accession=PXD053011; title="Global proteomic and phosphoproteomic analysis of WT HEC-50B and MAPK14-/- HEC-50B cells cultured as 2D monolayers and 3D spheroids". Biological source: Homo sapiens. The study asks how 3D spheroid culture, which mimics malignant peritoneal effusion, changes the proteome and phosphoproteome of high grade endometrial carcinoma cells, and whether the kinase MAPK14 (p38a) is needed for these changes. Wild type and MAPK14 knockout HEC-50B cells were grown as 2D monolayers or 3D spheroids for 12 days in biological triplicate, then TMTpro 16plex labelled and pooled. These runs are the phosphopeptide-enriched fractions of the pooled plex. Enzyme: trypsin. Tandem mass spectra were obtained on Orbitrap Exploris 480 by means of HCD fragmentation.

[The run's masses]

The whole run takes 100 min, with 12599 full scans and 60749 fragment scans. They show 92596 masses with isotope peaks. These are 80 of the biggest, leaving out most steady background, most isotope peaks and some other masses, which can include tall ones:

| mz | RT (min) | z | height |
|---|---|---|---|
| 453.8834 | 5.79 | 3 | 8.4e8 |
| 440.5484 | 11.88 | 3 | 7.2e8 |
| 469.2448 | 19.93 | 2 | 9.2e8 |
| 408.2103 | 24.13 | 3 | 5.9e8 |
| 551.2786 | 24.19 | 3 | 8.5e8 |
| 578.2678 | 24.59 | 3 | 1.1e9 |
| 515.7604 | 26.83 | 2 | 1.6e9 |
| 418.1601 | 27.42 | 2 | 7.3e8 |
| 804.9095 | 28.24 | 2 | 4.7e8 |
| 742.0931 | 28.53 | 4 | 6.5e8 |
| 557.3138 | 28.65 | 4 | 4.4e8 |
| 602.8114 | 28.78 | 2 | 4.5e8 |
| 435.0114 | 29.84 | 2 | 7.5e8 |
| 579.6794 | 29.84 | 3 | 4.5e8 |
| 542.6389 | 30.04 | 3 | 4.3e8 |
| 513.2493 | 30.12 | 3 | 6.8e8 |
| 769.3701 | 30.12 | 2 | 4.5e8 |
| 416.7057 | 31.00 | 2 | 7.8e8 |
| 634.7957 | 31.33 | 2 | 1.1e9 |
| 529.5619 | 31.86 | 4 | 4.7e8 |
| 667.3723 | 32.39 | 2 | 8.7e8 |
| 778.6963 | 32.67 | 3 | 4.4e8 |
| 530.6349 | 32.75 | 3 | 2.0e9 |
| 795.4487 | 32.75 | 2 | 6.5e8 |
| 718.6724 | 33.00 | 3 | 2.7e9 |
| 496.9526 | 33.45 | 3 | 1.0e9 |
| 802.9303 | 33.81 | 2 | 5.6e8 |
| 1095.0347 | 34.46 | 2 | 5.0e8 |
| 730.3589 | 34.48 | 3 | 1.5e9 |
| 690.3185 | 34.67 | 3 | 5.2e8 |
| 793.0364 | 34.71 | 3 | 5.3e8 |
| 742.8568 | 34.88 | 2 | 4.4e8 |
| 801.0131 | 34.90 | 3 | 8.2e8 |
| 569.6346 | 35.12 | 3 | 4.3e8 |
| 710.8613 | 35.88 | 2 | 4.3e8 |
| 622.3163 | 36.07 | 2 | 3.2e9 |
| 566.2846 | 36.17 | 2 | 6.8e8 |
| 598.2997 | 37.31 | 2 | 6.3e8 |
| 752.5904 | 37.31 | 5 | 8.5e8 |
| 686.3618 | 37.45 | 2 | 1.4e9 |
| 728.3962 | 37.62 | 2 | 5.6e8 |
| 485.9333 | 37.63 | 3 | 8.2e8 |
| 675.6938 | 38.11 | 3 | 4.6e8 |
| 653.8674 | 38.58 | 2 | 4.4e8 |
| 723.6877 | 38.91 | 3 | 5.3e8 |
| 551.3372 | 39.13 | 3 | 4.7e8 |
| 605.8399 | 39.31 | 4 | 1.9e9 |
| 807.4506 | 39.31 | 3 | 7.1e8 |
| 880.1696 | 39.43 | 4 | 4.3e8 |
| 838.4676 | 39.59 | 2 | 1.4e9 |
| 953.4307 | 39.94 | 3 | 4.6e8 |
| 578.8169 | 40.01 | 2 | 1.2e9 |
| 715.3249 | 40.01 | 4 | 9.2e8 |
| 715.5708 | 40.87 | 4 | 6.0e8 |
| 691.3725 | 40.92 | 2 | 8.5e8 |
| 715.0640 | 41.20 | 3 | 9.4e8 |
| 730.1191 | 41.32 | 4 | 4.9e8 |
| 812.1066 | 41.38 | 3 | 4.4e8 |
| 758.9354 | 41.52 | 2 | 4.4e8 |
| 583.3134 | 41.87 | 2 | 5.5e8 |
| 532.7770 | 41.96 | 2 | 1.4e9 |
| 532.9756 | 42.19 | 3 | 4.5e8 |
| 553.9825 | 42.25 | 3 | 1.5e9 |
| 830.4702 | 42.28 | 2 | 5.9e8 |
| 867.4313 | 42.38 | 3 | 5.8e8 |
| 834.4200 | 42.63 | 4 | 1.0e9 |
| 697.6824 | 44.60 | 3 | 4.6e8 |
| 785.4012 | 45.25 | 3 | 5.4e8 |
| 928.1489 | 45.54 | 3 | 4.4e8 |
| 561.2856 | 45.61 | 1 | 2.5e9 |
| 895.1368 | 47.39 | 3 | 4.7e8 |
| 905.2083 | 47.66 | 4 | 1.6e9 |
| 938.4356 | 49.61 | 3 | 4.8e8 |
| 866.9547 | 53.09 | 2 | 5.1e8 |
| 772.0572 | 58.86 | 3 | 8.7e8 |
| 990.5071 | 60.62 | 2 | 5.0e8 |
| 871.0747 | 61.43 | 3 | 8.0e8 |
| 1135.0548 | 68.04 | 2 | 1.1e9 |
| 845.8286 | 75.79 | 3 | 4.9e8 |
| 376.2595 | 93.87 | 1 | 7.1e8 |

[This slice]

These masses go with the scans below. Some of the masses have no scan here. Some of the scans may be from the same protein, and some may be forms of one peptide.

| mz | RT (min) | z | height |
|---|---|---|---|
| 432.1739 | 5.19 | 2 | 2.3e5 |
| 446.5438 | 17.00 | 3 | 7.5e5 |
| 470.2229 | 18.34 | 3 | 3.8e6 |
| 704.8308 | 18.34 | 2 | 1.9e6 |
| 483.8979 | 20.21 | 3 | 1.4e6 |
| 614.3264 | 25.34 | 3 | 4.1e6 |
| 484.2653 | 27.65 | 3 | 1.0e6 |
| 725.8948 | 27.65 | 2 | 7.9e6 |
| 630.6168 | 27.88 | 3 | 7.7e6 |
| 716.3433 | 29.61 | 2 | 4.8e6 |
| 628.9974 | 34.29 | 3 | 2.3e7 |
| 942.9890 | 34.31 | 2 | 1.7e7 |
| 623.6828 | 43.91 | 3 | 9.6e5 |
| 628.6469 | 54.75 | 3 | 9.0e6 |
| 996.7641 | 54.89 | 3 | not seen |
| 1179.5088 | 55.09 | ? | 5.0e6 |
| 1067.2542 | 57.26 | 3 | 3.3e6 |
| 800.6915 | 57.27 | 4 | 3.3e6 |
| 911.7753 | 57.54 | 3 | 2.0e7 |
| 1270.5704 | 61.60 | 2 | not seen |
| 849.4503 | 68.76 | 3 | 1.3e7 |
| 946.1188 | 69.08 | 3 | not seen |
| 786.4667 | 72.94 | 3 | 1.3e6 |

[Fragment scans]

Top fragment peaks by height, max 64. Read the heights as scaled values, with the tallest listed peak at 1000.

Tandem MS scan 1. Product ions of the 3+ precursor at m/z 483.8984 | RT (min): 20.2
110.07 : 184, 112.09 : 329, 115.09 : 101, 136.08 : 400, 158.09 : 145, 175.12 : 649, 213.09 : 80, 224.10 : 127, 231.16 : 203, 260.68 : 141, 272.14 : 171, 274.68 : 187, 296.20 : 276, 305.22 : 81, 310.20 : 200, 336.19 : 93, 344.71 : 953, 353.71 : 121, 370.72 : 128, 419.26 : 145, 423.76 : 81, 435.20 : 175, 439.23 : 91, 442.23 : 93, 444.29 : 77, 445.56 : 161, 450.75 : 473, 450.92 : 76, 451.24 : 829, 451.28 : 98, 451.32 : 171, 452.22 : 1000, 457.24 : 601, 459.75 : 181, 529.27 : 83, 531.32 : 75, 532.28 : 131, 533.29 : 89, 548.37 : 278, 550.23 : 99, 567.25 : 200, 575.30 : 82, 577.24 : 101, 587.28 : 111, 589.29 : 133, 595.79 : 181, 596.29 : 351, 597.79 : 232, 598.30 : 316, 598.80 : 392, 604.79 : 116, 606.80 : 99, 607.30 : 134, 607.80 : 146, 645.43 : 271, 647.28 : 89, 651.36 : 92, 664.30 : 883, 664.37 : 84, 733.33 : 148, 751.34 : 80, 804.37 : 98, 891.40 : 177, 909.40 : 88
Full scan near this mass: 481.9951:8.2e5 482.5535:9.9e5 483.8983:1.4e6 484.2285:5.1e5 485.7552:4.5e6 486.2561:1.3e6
Possible sequences:
#1 [TMTpro]-RSAS[Phospho]PDYNR 99%
Marked peaks: {"112.09": "immonium R-NH3", "136.08": "immonium Y", "158.09": "y1-NH3", "175.12": "y1", "213.09": "internal PD", "231.16": "b1^2+", "272.14": "y2-NH3", "274.68": "b2^2+", "305.22": "intact tag", "310.20": "b3^2+", "344.71": "b4-H3PO4^2+", "435.20": "y3-NH3", "450.75": "b6-H3PO4^2+", "451.24": "precursor-H3PO4^3+", "452.22": "y3", "531.32": "b2-NH3", "532.28": "b7-H3PO4^2+", "550.23": "y4-NH3", "567.25": "y4", "589.29": "b8-H3PO4^2+", "647.28": "y5-NH3", "664.30": "y5", "733.33": "y6-H3PO4", "804.37": "y7-H3PO4", "891.40": "y8-H3PO4"}

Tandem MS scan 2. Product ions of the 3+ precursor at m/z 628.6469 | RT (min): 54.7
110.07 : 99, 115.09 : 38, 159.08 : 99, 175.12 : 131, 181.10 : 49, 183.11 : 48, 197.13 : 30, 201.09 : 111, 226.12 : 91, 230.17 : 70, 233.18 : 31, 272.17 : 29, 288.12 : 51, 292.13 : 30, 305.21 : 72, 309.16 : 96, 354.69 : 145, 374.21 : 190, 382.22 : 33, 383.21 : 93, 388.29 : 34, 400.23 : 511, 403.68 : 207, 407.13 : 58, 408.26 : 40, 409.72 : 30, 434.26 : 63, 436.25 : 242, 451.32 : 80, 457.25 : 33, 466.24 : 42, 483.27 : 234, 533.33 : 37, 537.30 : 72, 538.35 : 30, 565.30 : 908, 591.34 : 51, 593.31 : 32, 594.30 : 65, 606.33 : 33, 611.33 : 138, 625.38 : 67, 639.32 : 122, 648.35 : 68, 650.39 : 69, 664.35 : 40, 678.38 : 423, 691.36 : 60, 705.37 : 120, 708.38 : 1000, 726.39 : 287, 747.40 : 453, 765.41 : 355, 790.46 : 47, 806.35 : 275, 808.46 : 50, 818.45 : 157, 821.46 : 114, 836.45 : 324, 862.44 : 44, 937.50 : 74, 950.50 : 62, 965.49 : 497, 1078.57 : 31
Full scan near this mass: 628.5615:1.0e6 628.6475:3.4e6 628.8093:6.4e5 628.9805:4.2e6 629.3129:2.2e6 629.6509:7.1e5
Possible sequences:
#1 [TMTpro]-MEISAELPQT[Phospho]PQR 99%
Marked peaks: {"159.08": "internal SA", "175.12": "y1", "201.09": "internal AE", "226.12": "internal PQ", "288.12": "internal SAE", "305.21": "intact tag", "354.69": "y6-H3PO4^2+", "382.22": "y3-H2O", "383.21": "y3-NH3", "400.23": "y3", "403.68": "y6^2+", "407.13": "internal PQT[Phospho]", "408.26": "a1", "436.25": "b1", "483.27": "y4-H3PO4", "537.30": "a2", "565.30": "b2", "611.33": "y5-H3PO4", "650.39": "a3", "678.38": "b3", "708.38": "y6-H3PO4", "747.40": "b4-H2O", "765.41": "b4", "806.35": "y6", "808.46": "a5", "818.45": "b5-H2O", "821.46": "y7-H3PO4", "836.45": "b5", "937.50": "a6", "950.50": "y8-H3PO4", "965.49": "b6", "1078.57": "b7"}

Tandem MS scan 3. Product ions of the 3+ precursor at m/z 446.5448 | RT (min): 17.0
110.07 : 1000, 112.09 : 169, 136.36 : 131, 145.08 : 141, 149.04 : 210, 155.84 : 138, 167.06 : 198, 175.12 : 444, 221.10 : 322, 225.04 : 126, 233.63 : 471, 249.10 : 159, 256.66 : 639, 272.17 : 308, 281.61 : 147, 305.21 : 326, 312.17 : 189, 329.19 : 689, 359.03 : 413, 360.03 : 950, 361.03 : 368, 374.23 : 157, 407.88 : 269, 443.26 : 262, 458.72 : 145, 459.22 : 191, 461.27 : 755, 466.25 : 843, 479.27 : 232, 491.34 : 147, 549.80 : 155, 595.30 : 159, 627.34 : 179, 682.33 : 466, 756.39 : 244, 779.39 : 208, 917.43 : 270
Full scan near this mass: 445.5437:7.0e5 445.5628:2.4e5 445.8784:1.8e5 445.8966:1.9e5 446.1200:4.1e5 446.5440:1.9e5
Possible sequences:
#1 [TMTpro]-SS[Phospho]PSEHGPR 50%
#2 [TMTpro]-S[Phospho]SPSEHGPR 45%
Positional isomers that this scan does not fully resolve.
Marked peaks for the first candidate: {"110.07": "immonium H", "112.09": "immonium R-NH3", "175.12": "y1", "233.63": "y4^2+", "272.17": "y2", "305.21": "intact tag", "312.17": "y3-NH3", "329.19": "y3", "461.27": "b2-H3PO4", "466.25": "y4", "595.30": "y5", "682.33": "y6", "779.39": "y7"}

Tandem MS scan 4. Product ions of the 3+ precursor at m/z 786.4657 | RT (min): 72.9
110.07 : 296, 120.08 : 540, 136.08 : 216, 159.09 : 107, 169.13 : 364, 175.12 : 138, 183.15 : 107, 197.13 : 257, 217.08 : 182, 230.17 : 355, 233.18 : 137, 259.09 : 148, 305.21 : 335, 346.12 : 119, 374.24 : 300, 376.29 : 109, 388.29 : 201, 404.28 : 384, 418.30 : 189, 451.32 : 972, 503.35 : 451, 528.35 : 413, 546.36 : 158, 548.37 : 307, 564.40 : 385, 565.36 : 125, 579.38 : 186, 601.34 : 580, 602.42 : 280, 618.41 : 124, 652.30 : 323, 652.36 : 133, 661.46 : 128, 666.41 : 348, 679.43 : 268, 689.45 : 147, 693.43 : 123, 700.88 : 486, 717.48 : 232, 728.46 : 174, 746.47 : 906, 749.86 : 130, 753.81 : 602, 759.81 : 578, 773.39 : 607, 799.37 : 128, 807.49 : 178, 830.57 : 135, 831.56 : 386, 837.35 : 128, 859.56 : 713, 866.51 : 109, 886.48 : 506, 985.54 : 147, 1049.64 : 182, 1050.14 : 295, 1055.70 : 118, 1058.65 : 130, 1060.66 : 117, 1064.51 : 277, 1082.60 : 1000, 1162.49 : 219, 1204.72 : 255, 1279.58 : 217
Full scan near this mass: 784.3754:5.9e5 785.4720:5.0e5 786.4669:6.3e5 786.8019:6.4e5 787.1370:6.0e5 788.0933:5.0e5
Possible sequences:
#1 [TMTpro]-LSLVIRS[Phospho]PSLLQSGAK[TMTpro] 99%
Marked peaks: {"305.21": "intact tag", "418.30": "b1", "451.32": "y1", "528.35": "b7-H3PO4^2+", "579.38": "y3", "618.41": "b3", "666.41": "y4", "717.48": "b4", "753.81": "precursor-H3PO4^3+", "830.57": "b5", "1204.72": "y9"}

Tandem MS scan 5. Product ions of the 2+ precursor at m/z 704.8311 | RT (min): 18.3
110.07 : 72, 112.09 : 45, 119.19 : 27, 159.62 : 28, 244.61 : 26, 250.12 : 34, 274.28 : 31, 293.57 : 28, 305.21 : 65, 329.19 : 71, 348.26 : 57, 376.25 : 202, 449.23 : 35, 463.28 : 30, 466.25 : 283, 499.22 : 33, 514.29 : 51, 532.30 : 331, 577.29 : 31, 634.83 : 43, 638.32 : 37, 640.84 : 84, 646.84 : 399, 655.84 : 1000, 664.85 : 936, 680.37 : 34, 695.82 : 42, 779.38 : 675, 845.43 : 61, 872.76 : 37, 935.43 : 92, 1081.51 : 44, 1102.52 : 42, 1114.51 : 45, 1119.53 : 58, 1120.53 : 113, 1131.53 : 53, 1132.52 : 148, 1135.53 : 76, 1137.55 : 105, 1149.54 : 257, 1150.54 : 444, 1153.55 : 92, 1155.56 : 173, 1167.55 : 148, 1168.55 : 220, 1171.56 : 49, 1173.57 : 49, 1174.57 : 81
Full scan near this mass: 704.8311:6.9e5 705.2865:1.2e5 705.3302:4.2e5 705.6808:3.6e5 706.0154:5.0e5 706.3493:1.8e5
Possible sequences:
#1 [TMTpro]-ASS[Phospho]PSEHGPR 99%
Marked peaks: {"110.07": "immonium H", "112.09": "immonium R-NH3", "305.21": "intact tag", "329.19": "y3", "348.26": "a1", "376.25": "b1", "449.23": "y4-NH3", "463.28": "b2", "466.25": "y4", "532.30": "b3-H3PO4", "577.29": "y5-H2O", "655.84": "precursor-H3PO4^2+", "695.82": "precursor-H2O^2+", "779.38": "y7", "845.43": "b6-H3PO4", "935.43": "y9-H3PO4"}

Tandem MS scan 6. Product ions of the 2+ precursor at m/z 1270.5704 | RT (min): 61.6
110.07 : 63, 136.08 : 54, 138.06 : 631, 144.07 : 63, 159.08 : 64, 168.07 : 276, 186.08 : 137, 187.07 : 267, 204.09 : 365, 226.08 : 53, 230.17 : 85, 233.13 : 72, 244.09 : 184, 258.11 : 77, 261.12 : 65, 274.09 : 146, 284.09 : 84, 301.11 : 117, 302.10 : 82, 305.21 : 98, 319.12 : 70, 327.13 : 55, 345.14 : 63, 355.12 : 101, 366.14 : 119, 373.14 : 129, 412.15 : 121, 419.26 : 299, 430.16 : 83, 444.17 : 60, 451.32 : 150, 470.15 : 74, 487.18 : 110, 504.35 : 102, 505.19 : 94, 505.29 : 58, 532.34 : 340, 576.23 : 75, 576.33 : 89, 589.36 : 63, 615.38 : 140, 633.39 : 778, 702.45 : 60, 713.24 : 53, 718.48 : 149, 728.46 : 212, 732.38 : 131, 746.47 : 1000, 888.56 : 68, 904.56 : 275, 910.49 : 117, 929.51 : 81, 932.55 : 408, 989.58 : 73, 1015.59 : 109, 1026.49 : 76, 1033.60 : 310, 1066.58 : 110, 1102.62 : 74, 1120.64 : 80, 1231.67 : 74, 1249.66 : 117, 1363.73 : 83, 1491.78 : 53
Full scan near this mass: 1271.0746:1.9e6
Possible sequences:
#1 [TMTpro]-NLTLWTSENQGDEGDAGEGEN 99%
Marked peaks: {"159.08": "internal EG-CO", "187.07": "internal EG", "244.09": "y2-H2O", "258.11": "internal AGE", "301.11": "y3-H2O", "302.10": "y3-NH3", "305.21": "intact tag", "319.12": "y3", "373.14": "internal EGDA", "419.26": "b1", "430.16": "y4-H2O", "487.18": "y5-H2O", "504.35": "a2", "505.19": "y5", "532.34": "b2", "576.23": "y6", "615.38": "b3-H2O", "633.39": "b3", "718.48": "a4", "728.46": "b4-H2O", "746.47": "b4", "904.56": "a5", "932.55": "b5", "1015.59": "b6-H2O", "1033.60": "b6", "1102.62": "b7-H2O", "1120.64": "b7", "1231.67": "b8-H2O", "1249.66": "b8", "1363.73": "b9", "1491.78": "b10"}

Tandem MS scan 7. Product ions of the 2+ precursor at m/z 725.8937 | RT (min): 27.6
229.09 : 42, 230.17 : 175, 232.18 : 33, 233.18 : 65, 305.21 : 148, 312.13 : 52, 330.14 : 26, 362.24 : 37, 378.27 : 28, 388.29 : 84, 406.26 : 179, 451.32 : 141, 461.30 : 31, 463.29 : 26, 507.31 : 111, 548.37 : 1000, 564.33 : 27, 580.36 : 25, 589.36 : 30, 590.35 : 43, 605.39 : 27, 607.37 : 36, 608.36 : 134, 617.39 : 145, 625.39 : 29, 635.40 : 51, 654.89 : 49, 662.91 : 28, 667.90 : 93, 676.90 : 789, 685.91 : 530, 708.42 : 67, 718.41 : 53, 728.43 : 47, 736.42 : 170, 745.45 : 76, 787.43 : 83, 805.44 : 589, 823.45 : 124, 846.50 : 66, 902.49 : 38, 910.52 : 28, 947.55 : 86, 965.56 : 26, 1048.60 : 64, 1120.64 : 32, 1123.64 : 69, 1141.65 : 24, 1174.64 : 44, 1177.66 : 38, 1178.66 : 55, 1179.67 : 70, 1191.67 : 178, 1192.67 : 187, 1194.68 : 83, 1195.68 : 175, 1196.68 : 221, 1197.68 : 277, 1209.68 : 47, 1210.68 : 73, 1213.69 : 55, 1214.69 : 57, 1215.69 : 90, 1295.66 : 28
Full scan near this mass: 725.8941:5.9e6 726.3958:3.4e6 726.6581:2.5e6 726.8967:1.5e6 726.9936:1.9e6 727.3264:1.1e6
Possible sequences:
#1 [TMTpro]-TTTQS[Phospho]PK[TMTpro] 99%
Marked peaks: {"305.21": "intact tag", "378.27": "a1", "406.26": "b1", "451.32": "y1", "507.31": "b2", "548.37": "y2", "580.36": "a3", "590.35": "b3-H2O", "608.36": "b3", "617.39": "y3-H3PO4", "676.90": "precursor-H3PO4^2+", "708.42": "a4", "718.41": "b4-H2O", "736.42": "b4", "745.45": "y4-H3PO4", "805.44": "b5-H3PO4", "846.50": "y5-H3PO4", "902.49": "b6-H3PO4", "947.55": "y6-H3PO4"}

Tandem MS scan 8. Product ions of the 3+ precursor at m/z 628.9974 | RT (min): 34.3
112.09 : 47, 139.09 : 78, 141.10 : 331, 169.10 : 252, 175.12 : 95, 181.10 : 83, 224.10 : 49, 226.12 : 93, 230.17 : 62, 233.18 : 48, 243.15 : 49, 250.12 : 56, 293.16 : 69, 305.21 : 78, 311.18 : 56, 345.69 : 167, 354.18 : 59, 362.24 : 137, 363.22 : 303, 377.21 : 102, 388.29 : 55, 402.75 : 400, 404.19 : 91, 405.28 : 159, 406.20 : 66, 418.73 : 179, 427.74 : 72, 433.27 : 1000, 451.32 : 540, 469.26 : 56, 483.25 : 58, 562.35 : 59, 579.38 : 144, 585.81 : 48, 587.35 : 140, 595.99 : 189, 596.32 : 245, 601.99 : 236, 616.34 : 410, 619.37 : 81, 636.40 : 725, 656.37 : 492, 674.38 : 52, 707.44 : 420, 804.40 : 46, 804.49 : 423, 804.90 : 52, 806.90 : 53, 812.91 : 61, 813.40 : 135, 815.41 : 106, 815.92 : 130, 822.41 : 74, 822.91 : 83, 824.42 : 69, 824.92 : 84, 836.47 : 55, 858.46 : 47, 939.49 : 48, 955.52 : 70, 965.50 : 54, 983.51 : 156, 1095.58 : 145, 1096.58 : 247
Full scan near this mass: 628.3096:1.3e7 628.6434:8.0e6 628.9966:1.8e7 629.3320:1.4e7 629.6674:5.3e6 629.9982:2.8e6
Possible sequences:
#1 [TMTpro]-GAPGS[Phospho]PTEPAGQK[TMTpro] 95%
Marked peaks: {"141.10": "internal AP-CO", "169.10": "internal AP", "226.12": "internal APG", "305.21": "intact tag", "354.18": "internal PAGQ", "362.24": "b1", "402.75": "y5^2+", "405.28": "a2", "433.27": "b2", "451.32": "y1", "562.35": "y2-NH3", "579.38": "y2", "587.35": "b4", "619.37": "y3-NH3", "636.40": "y3", "656.37": "b5-H3PO4", "707.44": "y4", "804.49": "y5", "983.51": "b8-H3PO4"}

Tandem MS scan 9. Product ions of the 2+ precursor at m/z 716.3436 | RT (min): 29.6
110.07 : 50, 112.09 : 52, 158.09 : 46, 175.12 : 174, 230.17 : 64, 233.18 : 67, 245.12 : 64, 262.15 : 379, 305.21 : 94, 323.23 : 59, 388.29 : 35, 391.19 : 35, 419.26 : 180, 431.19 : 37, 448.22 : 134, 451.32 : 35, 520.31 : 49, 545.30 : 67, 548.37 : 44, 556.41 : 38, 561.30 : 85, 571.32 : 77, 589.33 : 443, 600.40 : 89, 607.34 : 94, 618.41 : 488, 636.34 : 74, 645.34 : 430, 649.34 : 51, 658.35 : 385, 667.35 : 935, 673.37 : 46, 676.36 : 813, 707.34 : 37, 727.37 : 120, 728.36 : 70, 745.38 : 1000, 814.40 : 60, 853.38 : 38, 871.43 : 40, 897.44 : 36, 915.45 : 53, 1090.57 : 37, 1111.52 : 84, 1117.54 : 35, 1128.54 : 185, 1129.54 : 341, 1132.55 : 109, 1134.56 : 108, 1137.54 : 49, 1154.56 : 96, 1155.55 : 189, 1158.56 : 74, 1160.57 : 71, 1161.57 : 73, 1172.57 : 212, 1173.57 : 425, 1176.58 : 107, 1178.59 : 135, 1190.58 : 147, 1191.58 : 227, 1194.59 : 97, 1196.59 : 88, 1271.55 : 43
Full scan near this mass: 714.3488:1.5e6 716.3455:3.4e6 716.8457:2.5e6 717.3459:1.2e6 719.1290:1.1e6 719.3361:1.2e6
Possible sequences:
#1 [TMTpro]-NTS[Phospho]PSLGESR 99%
Marked peaks: {"112.09": "immonium R-NH3", "158.09": "y1-NH3", "175.12": "y1", "245.12": "y2-NH3", "262.15": "y2", "305.21": "intact tag", "391.19": "y3", "419.26": "b1", "431.19": "y4-NH3", "448.22": "y4", "520.31": "b2", "561.30": "y5", "589.33": "b3-H3PO4", "667.35": "precursor-H3PO4^2+", "707.34": "precursor-H2O^2+", "727.37": "y7-H2O", "728.36": "y7-NH3", "745.38": "y7", "814.40": "y8-H3PO4", "853.38": "b5-H2O", "915.45": "y9-H3PO4"}

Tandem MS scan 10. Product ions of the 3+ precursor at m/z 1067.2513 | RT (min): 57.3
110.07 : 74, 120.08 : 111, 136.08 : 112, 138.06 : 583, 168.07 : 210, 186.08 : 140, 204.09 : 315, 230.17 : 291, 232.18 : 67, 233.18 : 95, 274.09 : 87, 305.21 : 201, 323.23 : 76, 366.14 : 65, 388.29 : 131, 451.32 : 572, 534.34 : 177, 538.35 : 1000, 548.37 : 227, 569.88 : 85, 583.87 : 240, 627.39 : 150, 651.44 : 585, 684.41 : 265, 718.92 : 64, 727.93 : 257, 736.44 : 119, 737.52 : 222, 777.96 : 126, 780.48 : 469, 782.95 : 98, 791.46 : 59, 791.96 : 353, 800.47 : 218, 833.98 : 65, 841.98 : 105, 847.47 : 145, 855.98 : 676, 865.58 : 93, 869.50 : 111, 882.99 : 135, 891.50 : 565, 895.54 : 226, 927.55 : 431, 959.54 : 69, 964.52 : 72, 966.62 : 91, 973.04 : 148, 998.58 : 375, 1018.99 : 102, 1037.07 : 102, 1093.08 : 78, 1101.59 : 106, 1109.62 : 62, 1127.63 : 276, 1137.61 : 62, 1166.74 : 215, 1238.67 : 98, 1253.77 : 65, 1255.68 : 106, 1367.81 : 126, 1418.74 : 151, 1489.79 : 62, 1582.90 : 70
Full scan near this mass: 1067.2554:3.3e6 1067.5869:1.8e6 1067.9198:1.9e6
Possible sequences:
#1 [TMTpro]-K[TMTpro]QTTVSNSQQAYQEAFEISK[TMTpro] 99%
Marked peaks: {"120.08": "immonium F", "136.08": "immonium Y", "305.21": "intact tag", "451.32": "y1", "534.34": "b4^2+", "538.35": "y2", "583.87": "b5^2+", "627.39": "b6^2+", "651.44": "y3", "684.41": "b7^2+", "718.92": "b8-H2O^2+", "727.93": "b8^2+", "737.52": "b1", "780.48": "y4", "782.95": "b9-H2O^2+", "791.96": "b9^2+", "847.47": "b10-NH3^2+", "855.98": "b10^2+", "865.58": "b2", "882.99": "b11-NH3^2+", "891.50": "b11^2+", "927.55": "y5", "964.52": "b12-NH3^2+", "966.62": "b3", "973.04": "b12^2+", "998.58": "y6", "1037.07": "b13^2+", "1093.08": "b14-NH3^2+", "1101.59": "b14^2+", "1109.62": "y7-H2O", "1127.63": "y7", "1166.74": "b5", "1238.67": "y8-NH3", "1253.77": "b6", "1255.68": "y8", "1367.81": "b7", "1418.74": "y9", "1489.79": "y10", "1582.90": "b9"}

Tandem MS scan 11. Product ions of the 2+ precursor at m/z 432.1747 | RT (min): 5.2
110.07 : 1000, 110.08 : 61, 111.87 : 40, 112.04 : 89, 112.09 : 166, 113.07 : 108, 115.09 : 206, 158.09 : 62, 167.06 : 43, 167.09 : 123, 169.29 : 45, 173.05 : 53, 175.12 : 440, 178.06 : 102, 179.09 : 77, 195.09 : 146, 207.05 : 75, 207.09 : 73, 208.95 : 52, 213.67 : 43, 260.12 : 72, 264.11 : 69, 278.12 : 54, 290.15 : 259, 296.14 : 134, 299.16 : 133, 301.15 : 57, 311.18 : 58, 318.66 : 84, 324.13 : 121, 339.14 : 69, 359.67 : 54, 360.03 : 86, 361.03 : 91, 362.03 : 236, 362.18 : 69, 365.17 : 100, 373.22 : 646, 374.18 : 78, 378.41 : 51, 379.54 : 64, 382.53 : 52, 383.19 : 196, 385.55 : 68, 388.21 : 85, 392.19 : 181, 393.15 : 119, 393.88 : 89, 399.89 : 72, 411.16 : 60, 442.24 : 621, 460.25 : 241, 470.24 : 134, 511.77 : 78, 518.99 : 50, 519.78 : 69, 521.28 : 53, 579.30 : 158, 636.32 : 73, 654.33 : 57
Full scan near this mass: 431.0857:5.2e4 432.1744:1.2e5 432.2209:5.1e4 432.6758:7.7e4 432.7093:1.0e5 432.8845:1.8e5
Possible sequences:
#1 [Acetyl]-SGHS[Phospho]PTR 99%
Marked peaks: {"110.07": "immonium H", "112.09": "immonium R-NH3", "158.09": "y1-NH3", "167.09": "internal GH-CO", "175.12": "y1", "195.09": "internal GH", "290.15": "y5-H3PO4^2+", "296.14": "a3", "318.66": "y6-H3PO4^2+", "324.13": "b3", "339.14": "y5^2+", "373.22": "y3", "383.19": "precursor-H3PO4^2+", "393.15": "b4-H3PO4", "442.24": "y4-H3PO4", "579.30": "y5-H3PO4", "636.32": "y6-H3PO4"}

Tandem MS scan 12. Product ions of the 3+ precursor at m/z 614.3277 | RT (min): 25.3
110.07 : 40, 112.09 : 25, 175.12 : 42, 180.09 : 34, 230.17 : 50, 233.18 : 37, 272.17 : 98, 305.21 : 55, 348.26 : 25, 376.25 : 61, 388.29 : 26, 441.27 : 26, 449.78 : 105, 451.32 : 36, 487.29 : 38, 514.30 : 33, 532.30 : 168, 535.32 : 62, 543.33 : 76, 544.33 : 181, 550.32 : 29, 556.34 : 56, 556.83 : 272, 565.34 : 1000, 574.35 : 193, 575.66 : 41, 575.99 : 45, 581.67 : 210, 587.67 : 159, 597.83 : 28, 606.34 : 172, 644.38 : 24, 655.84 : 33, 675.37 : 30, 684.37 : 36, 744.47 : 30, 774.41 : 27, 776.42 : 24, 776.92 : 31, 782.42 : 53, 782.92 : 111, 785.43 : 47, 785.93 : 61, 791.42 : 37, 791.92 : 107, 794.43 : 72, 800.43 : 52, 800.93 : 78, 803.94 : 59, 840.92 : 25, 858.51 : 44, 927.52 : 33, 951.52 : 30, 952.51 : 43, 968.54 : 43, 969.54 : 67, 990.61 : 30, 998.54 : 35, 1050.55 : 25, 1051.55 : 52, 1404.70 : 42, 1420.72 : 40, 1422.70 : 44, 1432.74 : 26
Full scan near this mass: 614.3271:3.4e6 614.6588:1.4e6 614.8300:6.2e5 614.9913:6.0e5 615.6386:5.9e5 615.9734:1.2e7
Possible sequences:
#1 [TMTpro]-ASS[Phospho]PSEHGPRK[TMTpro] 75%
#2 [TMTpro]-AS[Phospho]SPSEHGPRK[TMTpro] 5%
#3 [TMTpro]-ASSPS[Phospho]EHGPRK[TMTpro] 5%
Positional isomers that this scan does not fully resolve.
Marked peaks for the first candidate: {"110.07": "immonium H", "112.09": "immonium R-NH3", "305.21": "intact tag", "348.26": "a1", "376.25": "b1", "441.27": "y5-NH3^2+", "449.78": "y5^2+", "451.32": "y1", "514.30": "y6^2+", "532.30": "b3-H3PO4", "581.67": "precursor-H3PO4^3+", "597.83": "y8-NH3^2+", "606.34": "y8^2+", "684.37": "y10-H3PO4^2+", "744.47": "y4-NH3"}

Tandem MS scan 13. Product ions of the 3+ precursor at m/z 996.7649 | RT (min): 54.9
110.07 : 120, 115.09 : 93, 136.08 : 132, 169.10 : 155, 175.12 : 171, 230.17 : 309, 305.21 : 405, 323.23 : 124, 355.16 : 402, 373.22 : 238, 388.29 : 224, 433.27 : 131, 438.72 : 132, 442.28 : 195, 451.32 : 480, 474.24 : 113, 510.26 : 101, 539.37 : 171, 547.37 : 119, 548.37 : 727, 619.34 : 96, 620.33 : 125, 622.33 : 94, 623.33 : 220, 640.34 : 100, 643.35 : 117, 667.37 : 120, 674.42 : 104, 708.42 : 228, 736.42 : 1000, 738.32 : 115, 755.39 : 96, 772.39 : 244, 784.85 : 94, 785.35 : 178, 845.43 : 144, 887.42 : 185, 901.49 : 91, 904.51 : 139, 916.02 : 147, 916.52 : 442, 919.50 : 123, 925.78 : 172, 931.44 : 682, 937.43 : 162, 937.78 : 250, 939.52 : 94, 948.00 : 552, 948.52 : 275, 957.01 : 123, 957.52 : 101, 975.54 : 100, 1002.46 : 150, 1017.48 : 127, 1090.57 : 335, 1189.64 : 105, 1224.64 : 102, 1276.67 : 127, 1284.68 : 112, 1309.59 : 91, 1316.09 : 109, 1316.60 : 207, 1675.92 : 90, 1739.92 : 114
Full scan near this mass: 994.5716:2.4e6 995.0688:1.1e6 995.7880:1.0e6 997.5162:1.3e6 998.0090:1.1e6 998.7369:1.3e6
Possible sequences:
#1 [TMTpro]-QFSIQAEDERES[Phospho]T[Phospho]DDESNPLGR isolated at M+1 40%
#2 [TMTpro]-QFS[Phospho]IQAEDEREST[Phospho]DDESNPLGR isolated at M+1 20%
#3 [TMTpro]-QFS[Phospho]IQAEDERES[Phospho]TDDESNPLGR isolated at M+1 20%
Positional isomers that this scan does not fully resolve.
Marked peaks for the first candidate: {"175.12": "y1", "305.21": "intact tag", "433.27": "b1", "442.28": "y4", "643.35": "y6", "667.37": "b3", "772.39": "y7", "887.42": "y8", "1002.46": "y9"}

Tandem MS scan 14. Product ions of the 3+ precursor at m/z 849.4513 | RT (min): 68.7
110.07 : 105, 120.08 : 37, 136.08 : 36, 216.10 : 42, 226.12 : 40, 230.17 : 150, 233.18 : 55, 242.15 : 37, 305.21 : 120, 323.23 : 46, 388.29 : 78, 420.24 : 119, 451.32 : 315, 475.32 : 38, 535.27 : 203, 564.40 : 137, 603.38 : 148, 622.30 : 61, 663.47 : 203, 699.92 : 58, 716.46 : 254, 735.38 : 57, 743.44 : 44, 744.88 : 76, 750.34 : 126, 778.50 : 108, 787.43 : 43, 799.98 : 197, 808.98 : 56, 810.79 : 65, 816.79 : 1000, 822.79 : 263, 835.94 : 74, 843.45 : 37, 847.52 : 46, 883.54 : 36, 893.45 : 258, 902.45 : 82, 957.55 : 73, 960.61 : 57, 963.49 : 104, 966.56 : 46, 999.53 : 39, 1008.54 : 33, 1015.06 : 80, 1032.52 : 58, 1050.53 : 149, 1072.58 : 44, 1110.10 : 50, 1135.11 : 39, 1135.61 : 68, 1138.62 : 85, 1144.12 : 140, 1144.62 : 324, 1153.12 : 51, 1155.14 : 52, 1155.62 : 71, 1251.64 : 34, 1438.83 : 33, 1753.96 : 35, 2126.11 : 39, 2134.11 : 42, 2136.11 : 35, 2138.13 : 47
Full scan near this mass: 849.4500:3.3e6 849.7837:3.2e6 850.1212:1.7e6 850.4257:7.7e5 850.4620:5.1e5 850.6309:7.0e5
Possible sequences:
#1 [TMTpro]-DDSLDLSPQGRLS[Phospho]DVLK[TMTpro] 99%
Marked peaks: {"226.12": "internal PQ", "305.21": "intact tag", "420.24": "b1", "451.32": "y1", "535.27": "b2", "564.40": "y2", "622.30": "b3", "663.47": "y3", "699.92": "y10-H3PO4^2+", "735.38": "b4", "743.44": "y11-H3PO4^2+", "744.88": "b11^2+", "778.50": "y4", "799.98": "y12-H3PO4^2+", "816.79": "precursor-H3PO4^3+", "835.94": "b13-H3PO4^2+", "843.45": "precursor-H2O^3+", "847.52": "y5-H3PO4", "893.45": "b14-H3PO4^2+", "957.55": "y15-H3PO4^2+", "960.61": "y6-H3PO4", "963.49": "b6", "999.53": "b16-H3PO4^2+", "1015.06": "y16-H3PO4^2+", "1032.52": "b7-H2O", "1050.53": "b7"}

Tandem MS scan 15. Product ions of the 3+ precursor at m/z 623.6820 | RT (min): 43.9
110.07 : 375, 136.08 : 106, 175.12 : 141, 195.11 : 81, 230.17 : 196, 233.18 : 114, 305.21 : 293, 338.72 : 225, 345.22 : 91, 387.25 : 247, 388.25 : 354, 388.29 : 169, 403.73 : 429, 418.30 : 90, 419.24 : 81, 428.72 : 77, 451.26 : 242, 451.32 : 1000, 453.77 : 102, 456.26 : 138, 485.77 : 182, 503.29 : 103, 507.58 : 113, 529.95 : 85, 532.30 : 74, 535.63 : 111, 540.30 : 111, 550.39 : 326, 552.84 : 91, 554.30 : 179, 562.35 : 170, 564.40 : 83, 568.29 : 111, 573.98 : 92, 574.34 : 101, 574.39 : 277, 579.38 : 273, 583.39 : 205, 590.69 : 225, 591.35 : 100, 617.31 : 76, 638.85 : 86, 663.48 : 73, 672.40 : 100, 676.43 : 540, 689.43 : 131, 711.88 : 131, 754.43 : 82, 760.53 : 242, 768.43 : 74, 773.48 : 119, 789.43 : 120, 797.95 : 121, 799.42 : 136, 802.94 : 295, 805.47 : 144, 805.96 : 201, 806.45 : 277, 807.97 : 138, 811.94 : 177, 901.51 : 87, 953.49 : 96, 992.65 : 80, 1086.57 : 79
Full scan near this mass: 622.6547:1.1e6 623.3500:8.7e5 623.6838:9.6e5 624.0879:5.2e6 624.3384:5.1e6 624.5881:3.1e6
Possible sequences:
#1 [TMTpro]-LRDPDS[Phospho]HIVK[TMTpro] isolated at M+1 99%
Marked peaks: {"110.07": "immonium H", "305.21": "intact tag", "345.22": "b3^2+", "418.30": "b1", "451.26": "b5^2+", "451.32": "y1", "485.77": "b6-H3PO4^2+", "550.39": "y2", "554.30": "b7-H3PO4^2+", "590.69": "precursor-H3PO4^3+", "663.48": "y3", "672.40": "b3-NH3", "689.43": "b3", "901.51": "b5"}

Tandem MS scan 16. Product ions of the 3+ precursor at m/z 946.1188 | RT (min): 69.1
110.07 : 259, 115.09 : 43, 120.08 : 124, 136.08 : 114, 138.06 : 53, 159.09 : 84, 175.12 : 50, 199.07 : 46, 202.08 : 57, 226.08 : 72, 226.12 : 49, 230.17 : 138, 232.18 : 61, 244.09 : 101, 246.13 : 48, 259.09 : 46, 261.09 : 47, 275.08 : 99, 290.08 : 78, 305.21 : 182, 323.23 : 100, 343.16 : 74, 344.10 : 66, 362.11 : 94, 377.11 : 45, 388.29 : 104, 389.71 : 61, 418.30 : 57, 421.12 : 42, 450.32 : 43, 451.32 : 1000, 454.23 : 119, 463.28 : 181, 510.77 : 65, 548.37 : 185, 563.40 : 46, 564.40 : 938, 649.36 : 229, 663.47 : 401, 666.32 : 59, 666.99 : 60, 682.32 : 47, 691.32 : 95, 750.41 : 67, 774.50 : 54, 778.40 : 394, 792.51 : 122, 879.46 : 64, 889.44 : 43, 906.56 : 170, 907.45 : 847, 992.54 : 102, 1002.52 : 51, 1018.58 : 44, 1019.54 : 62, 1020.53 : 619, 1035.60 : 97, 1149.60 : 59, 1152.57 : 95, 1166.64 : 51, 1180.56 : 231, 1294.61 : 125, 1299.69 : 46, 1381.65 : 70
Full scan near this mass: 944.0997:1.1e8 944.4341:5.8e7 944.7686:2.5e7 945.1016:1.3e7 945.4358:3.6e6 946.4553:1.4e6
Possible sequences:
#1 [TMTpro]-GTWEELC[Carbamidomethyl]NSC[Carbamidomethyl]EMENEVLK[TMTpro] 99%
Marked peaks: {"159.09": "immonium W", "202.08": "internal NS", "226.08": "internal EN-H2O", "244.09": "internal EN", "259.09": "internal EE", "261.09": "internal EM", "275.08": "internal C[Carbamidomethyl]N", "290.08": "internal C[Carbamidomethyl]E", "305.21": "intact tag", "343.16": "internal NEV", "344.10": "internal C[Carbamidomethyl]NS-H2O", "362.11": "internal C[Carbamidomethyl]NS", "377.11": "internal SC[Carbamidomethyl]E", "421.12": "internal C[Carbamidomethyl]EM", "451.32": "y1", "463.28": "b2", "564.40": "y2", "649.36": "b3", "663.47": "y3", "750.41": "a4", "774.50": "y4-H2O", "778.40": "b4", "792.51": "y4", "879.46": "a5", "889.44": "b5-H2O", "906.56": "y5", "907.45": "b5", "992.54": "a6", "1002.52": "b6-H2O", "1018.58": "y6-NH3", "1020.53": "b6", "1035.60": "y6", "1152.57": "a7", "1166.64": "y7", "1180.56": "b7", "1294.61": "b8", "1381.65": "b9"}

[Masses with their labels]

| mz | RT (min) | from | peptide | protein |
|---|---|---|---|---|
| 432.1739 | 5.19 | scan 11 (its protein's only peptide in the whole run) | [Acetyl]-SGHS[Phospho]PTR | DNPEP (rests on one peptide) |
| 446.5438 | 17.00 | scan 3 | [TMTpro]-SS[Phospho]PSEHGPR (site uncertain) | TREX1 |
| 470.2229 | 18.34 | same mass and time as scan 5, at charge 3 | [TMTpro]-ASS[Phospho]PSEHGPR | TREX1 |
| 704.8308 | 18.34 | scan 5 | [TMTpro]-ASS[Phospho]PSEHGPR | TREX1 |
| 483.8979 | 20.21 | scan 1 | [TMTpro]-RSAS[Phospho]PDYNR | TRIP12 |
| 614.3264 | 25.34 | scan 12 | [TMTpro]-ASS[Phospho]PSEHGPRK[TMTpro] (site uncertain) | TREX1 |
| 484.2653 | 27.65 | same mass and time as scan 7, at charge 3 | [TMTpro]-TTTQS[Phospho]PK[TMTpro] | TRIP12 |
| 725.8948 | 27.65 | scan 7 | [TMTpro]-TTTQS[Phospho]PK[TMTpro] | TRIP12 |
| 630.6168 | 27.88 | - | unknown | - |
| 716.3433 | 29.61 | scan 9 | [TMTpro]-NTS[Phospho]PSLGESR | TREX1 |
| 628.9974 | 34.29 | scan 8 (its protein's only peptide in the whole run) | [TMTpro]-GAPGS[Phospho]PTEPAGQK[TMTpro] | MYBBP1A (rests on one peptide) |
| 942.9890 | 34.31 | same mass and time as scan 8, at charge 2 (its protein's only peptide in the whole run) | [TMTpro]-GAPGS[Phospho]PTEPAGQK[TMTpro] | MYBBP1A (rests on one peptide) |
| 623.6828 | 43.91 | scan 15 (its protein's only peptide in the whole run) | [TMTpro]-LRDPDS[Phospho]HIVK[TMTpro] isolated at M+1 | KIFBP (rests on one peptide) |
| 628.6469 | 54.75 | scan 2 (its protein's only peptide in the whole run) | [TMTpro]-MEISAELPQT[Phospho]PQR | UBR1 (rests on one peptide) |
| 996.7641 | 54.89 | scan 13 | [TMTpro]-QFSIQAEDERES[Phospho]T[Phospho]DDESNPLGR isolated at M+1 (only a guess) | TRIP12, if the peptide is right |
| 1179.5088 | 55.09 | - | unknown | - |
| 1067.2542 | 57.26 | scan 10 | [TMTpro]-K[TMTpro]QTTVSNSQQAYQEAFEISK[TMTpro] | YWHAB |
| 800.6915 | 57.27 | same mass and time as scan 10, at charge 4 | [TMTpro]-K[TMTpro]QTTVSNSQQAYQEAFEISK[TMTpro] | YWHAB |
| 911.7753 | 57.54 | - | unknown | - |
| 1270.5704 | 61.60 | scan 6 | [TMTpro]-NLTLWTSENQGDEGDAGEGEN | YWHAB |
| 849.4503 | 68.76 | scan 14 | [TMTpro]-DDSLDLSPQGRLS[Phospho]DVLK[TMTpro] | TRIP12 |
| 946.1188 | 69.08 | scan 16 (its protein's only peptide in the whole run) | [TMTpro]-GTWEELC[Carbamidomethyl]NSC[Carbamidomethyl]EMENEVLK[TMTpro] | ACSL3 (rests on one peptide) |
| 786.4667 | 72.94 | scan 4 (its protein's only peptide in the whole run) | [TMTpro]-LSLVIRS[Phospho]PSLLQSGAK[TMTpro] | MYBBP1A (rests on one peptide) |

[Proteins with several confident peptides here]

- Scans 1, 7 and 14: 3 peptides of E3 ubiquitin-protein ligase TRIP12 (TRIP12, Q14669). These scans cover residues 74-82, 985-1001 and 1032-1038 of its 1992 residues. Scan 13 may belong here too.
- Scans 3, 5, 9 and 12: 4 peptides of Three-prime repair exonuclease 1 (TREX1, Q9NSU2). These scans cover residues 165-175 and 259-268 of its 314 residues.
- Scans 4 and 8: 2 peptides of Myb-binding protein 1A (MYBBP1A, Q9BQG0). These scans cover residues 1263-1275 and 1302-1317 of its 1328 residues.
- Scans 6 and 10: 2 peptides of 14-3-3 protein beta/alpha (YWHAB, P31946). These scans cover residues 140-159 and 226-246 of its 246 residues.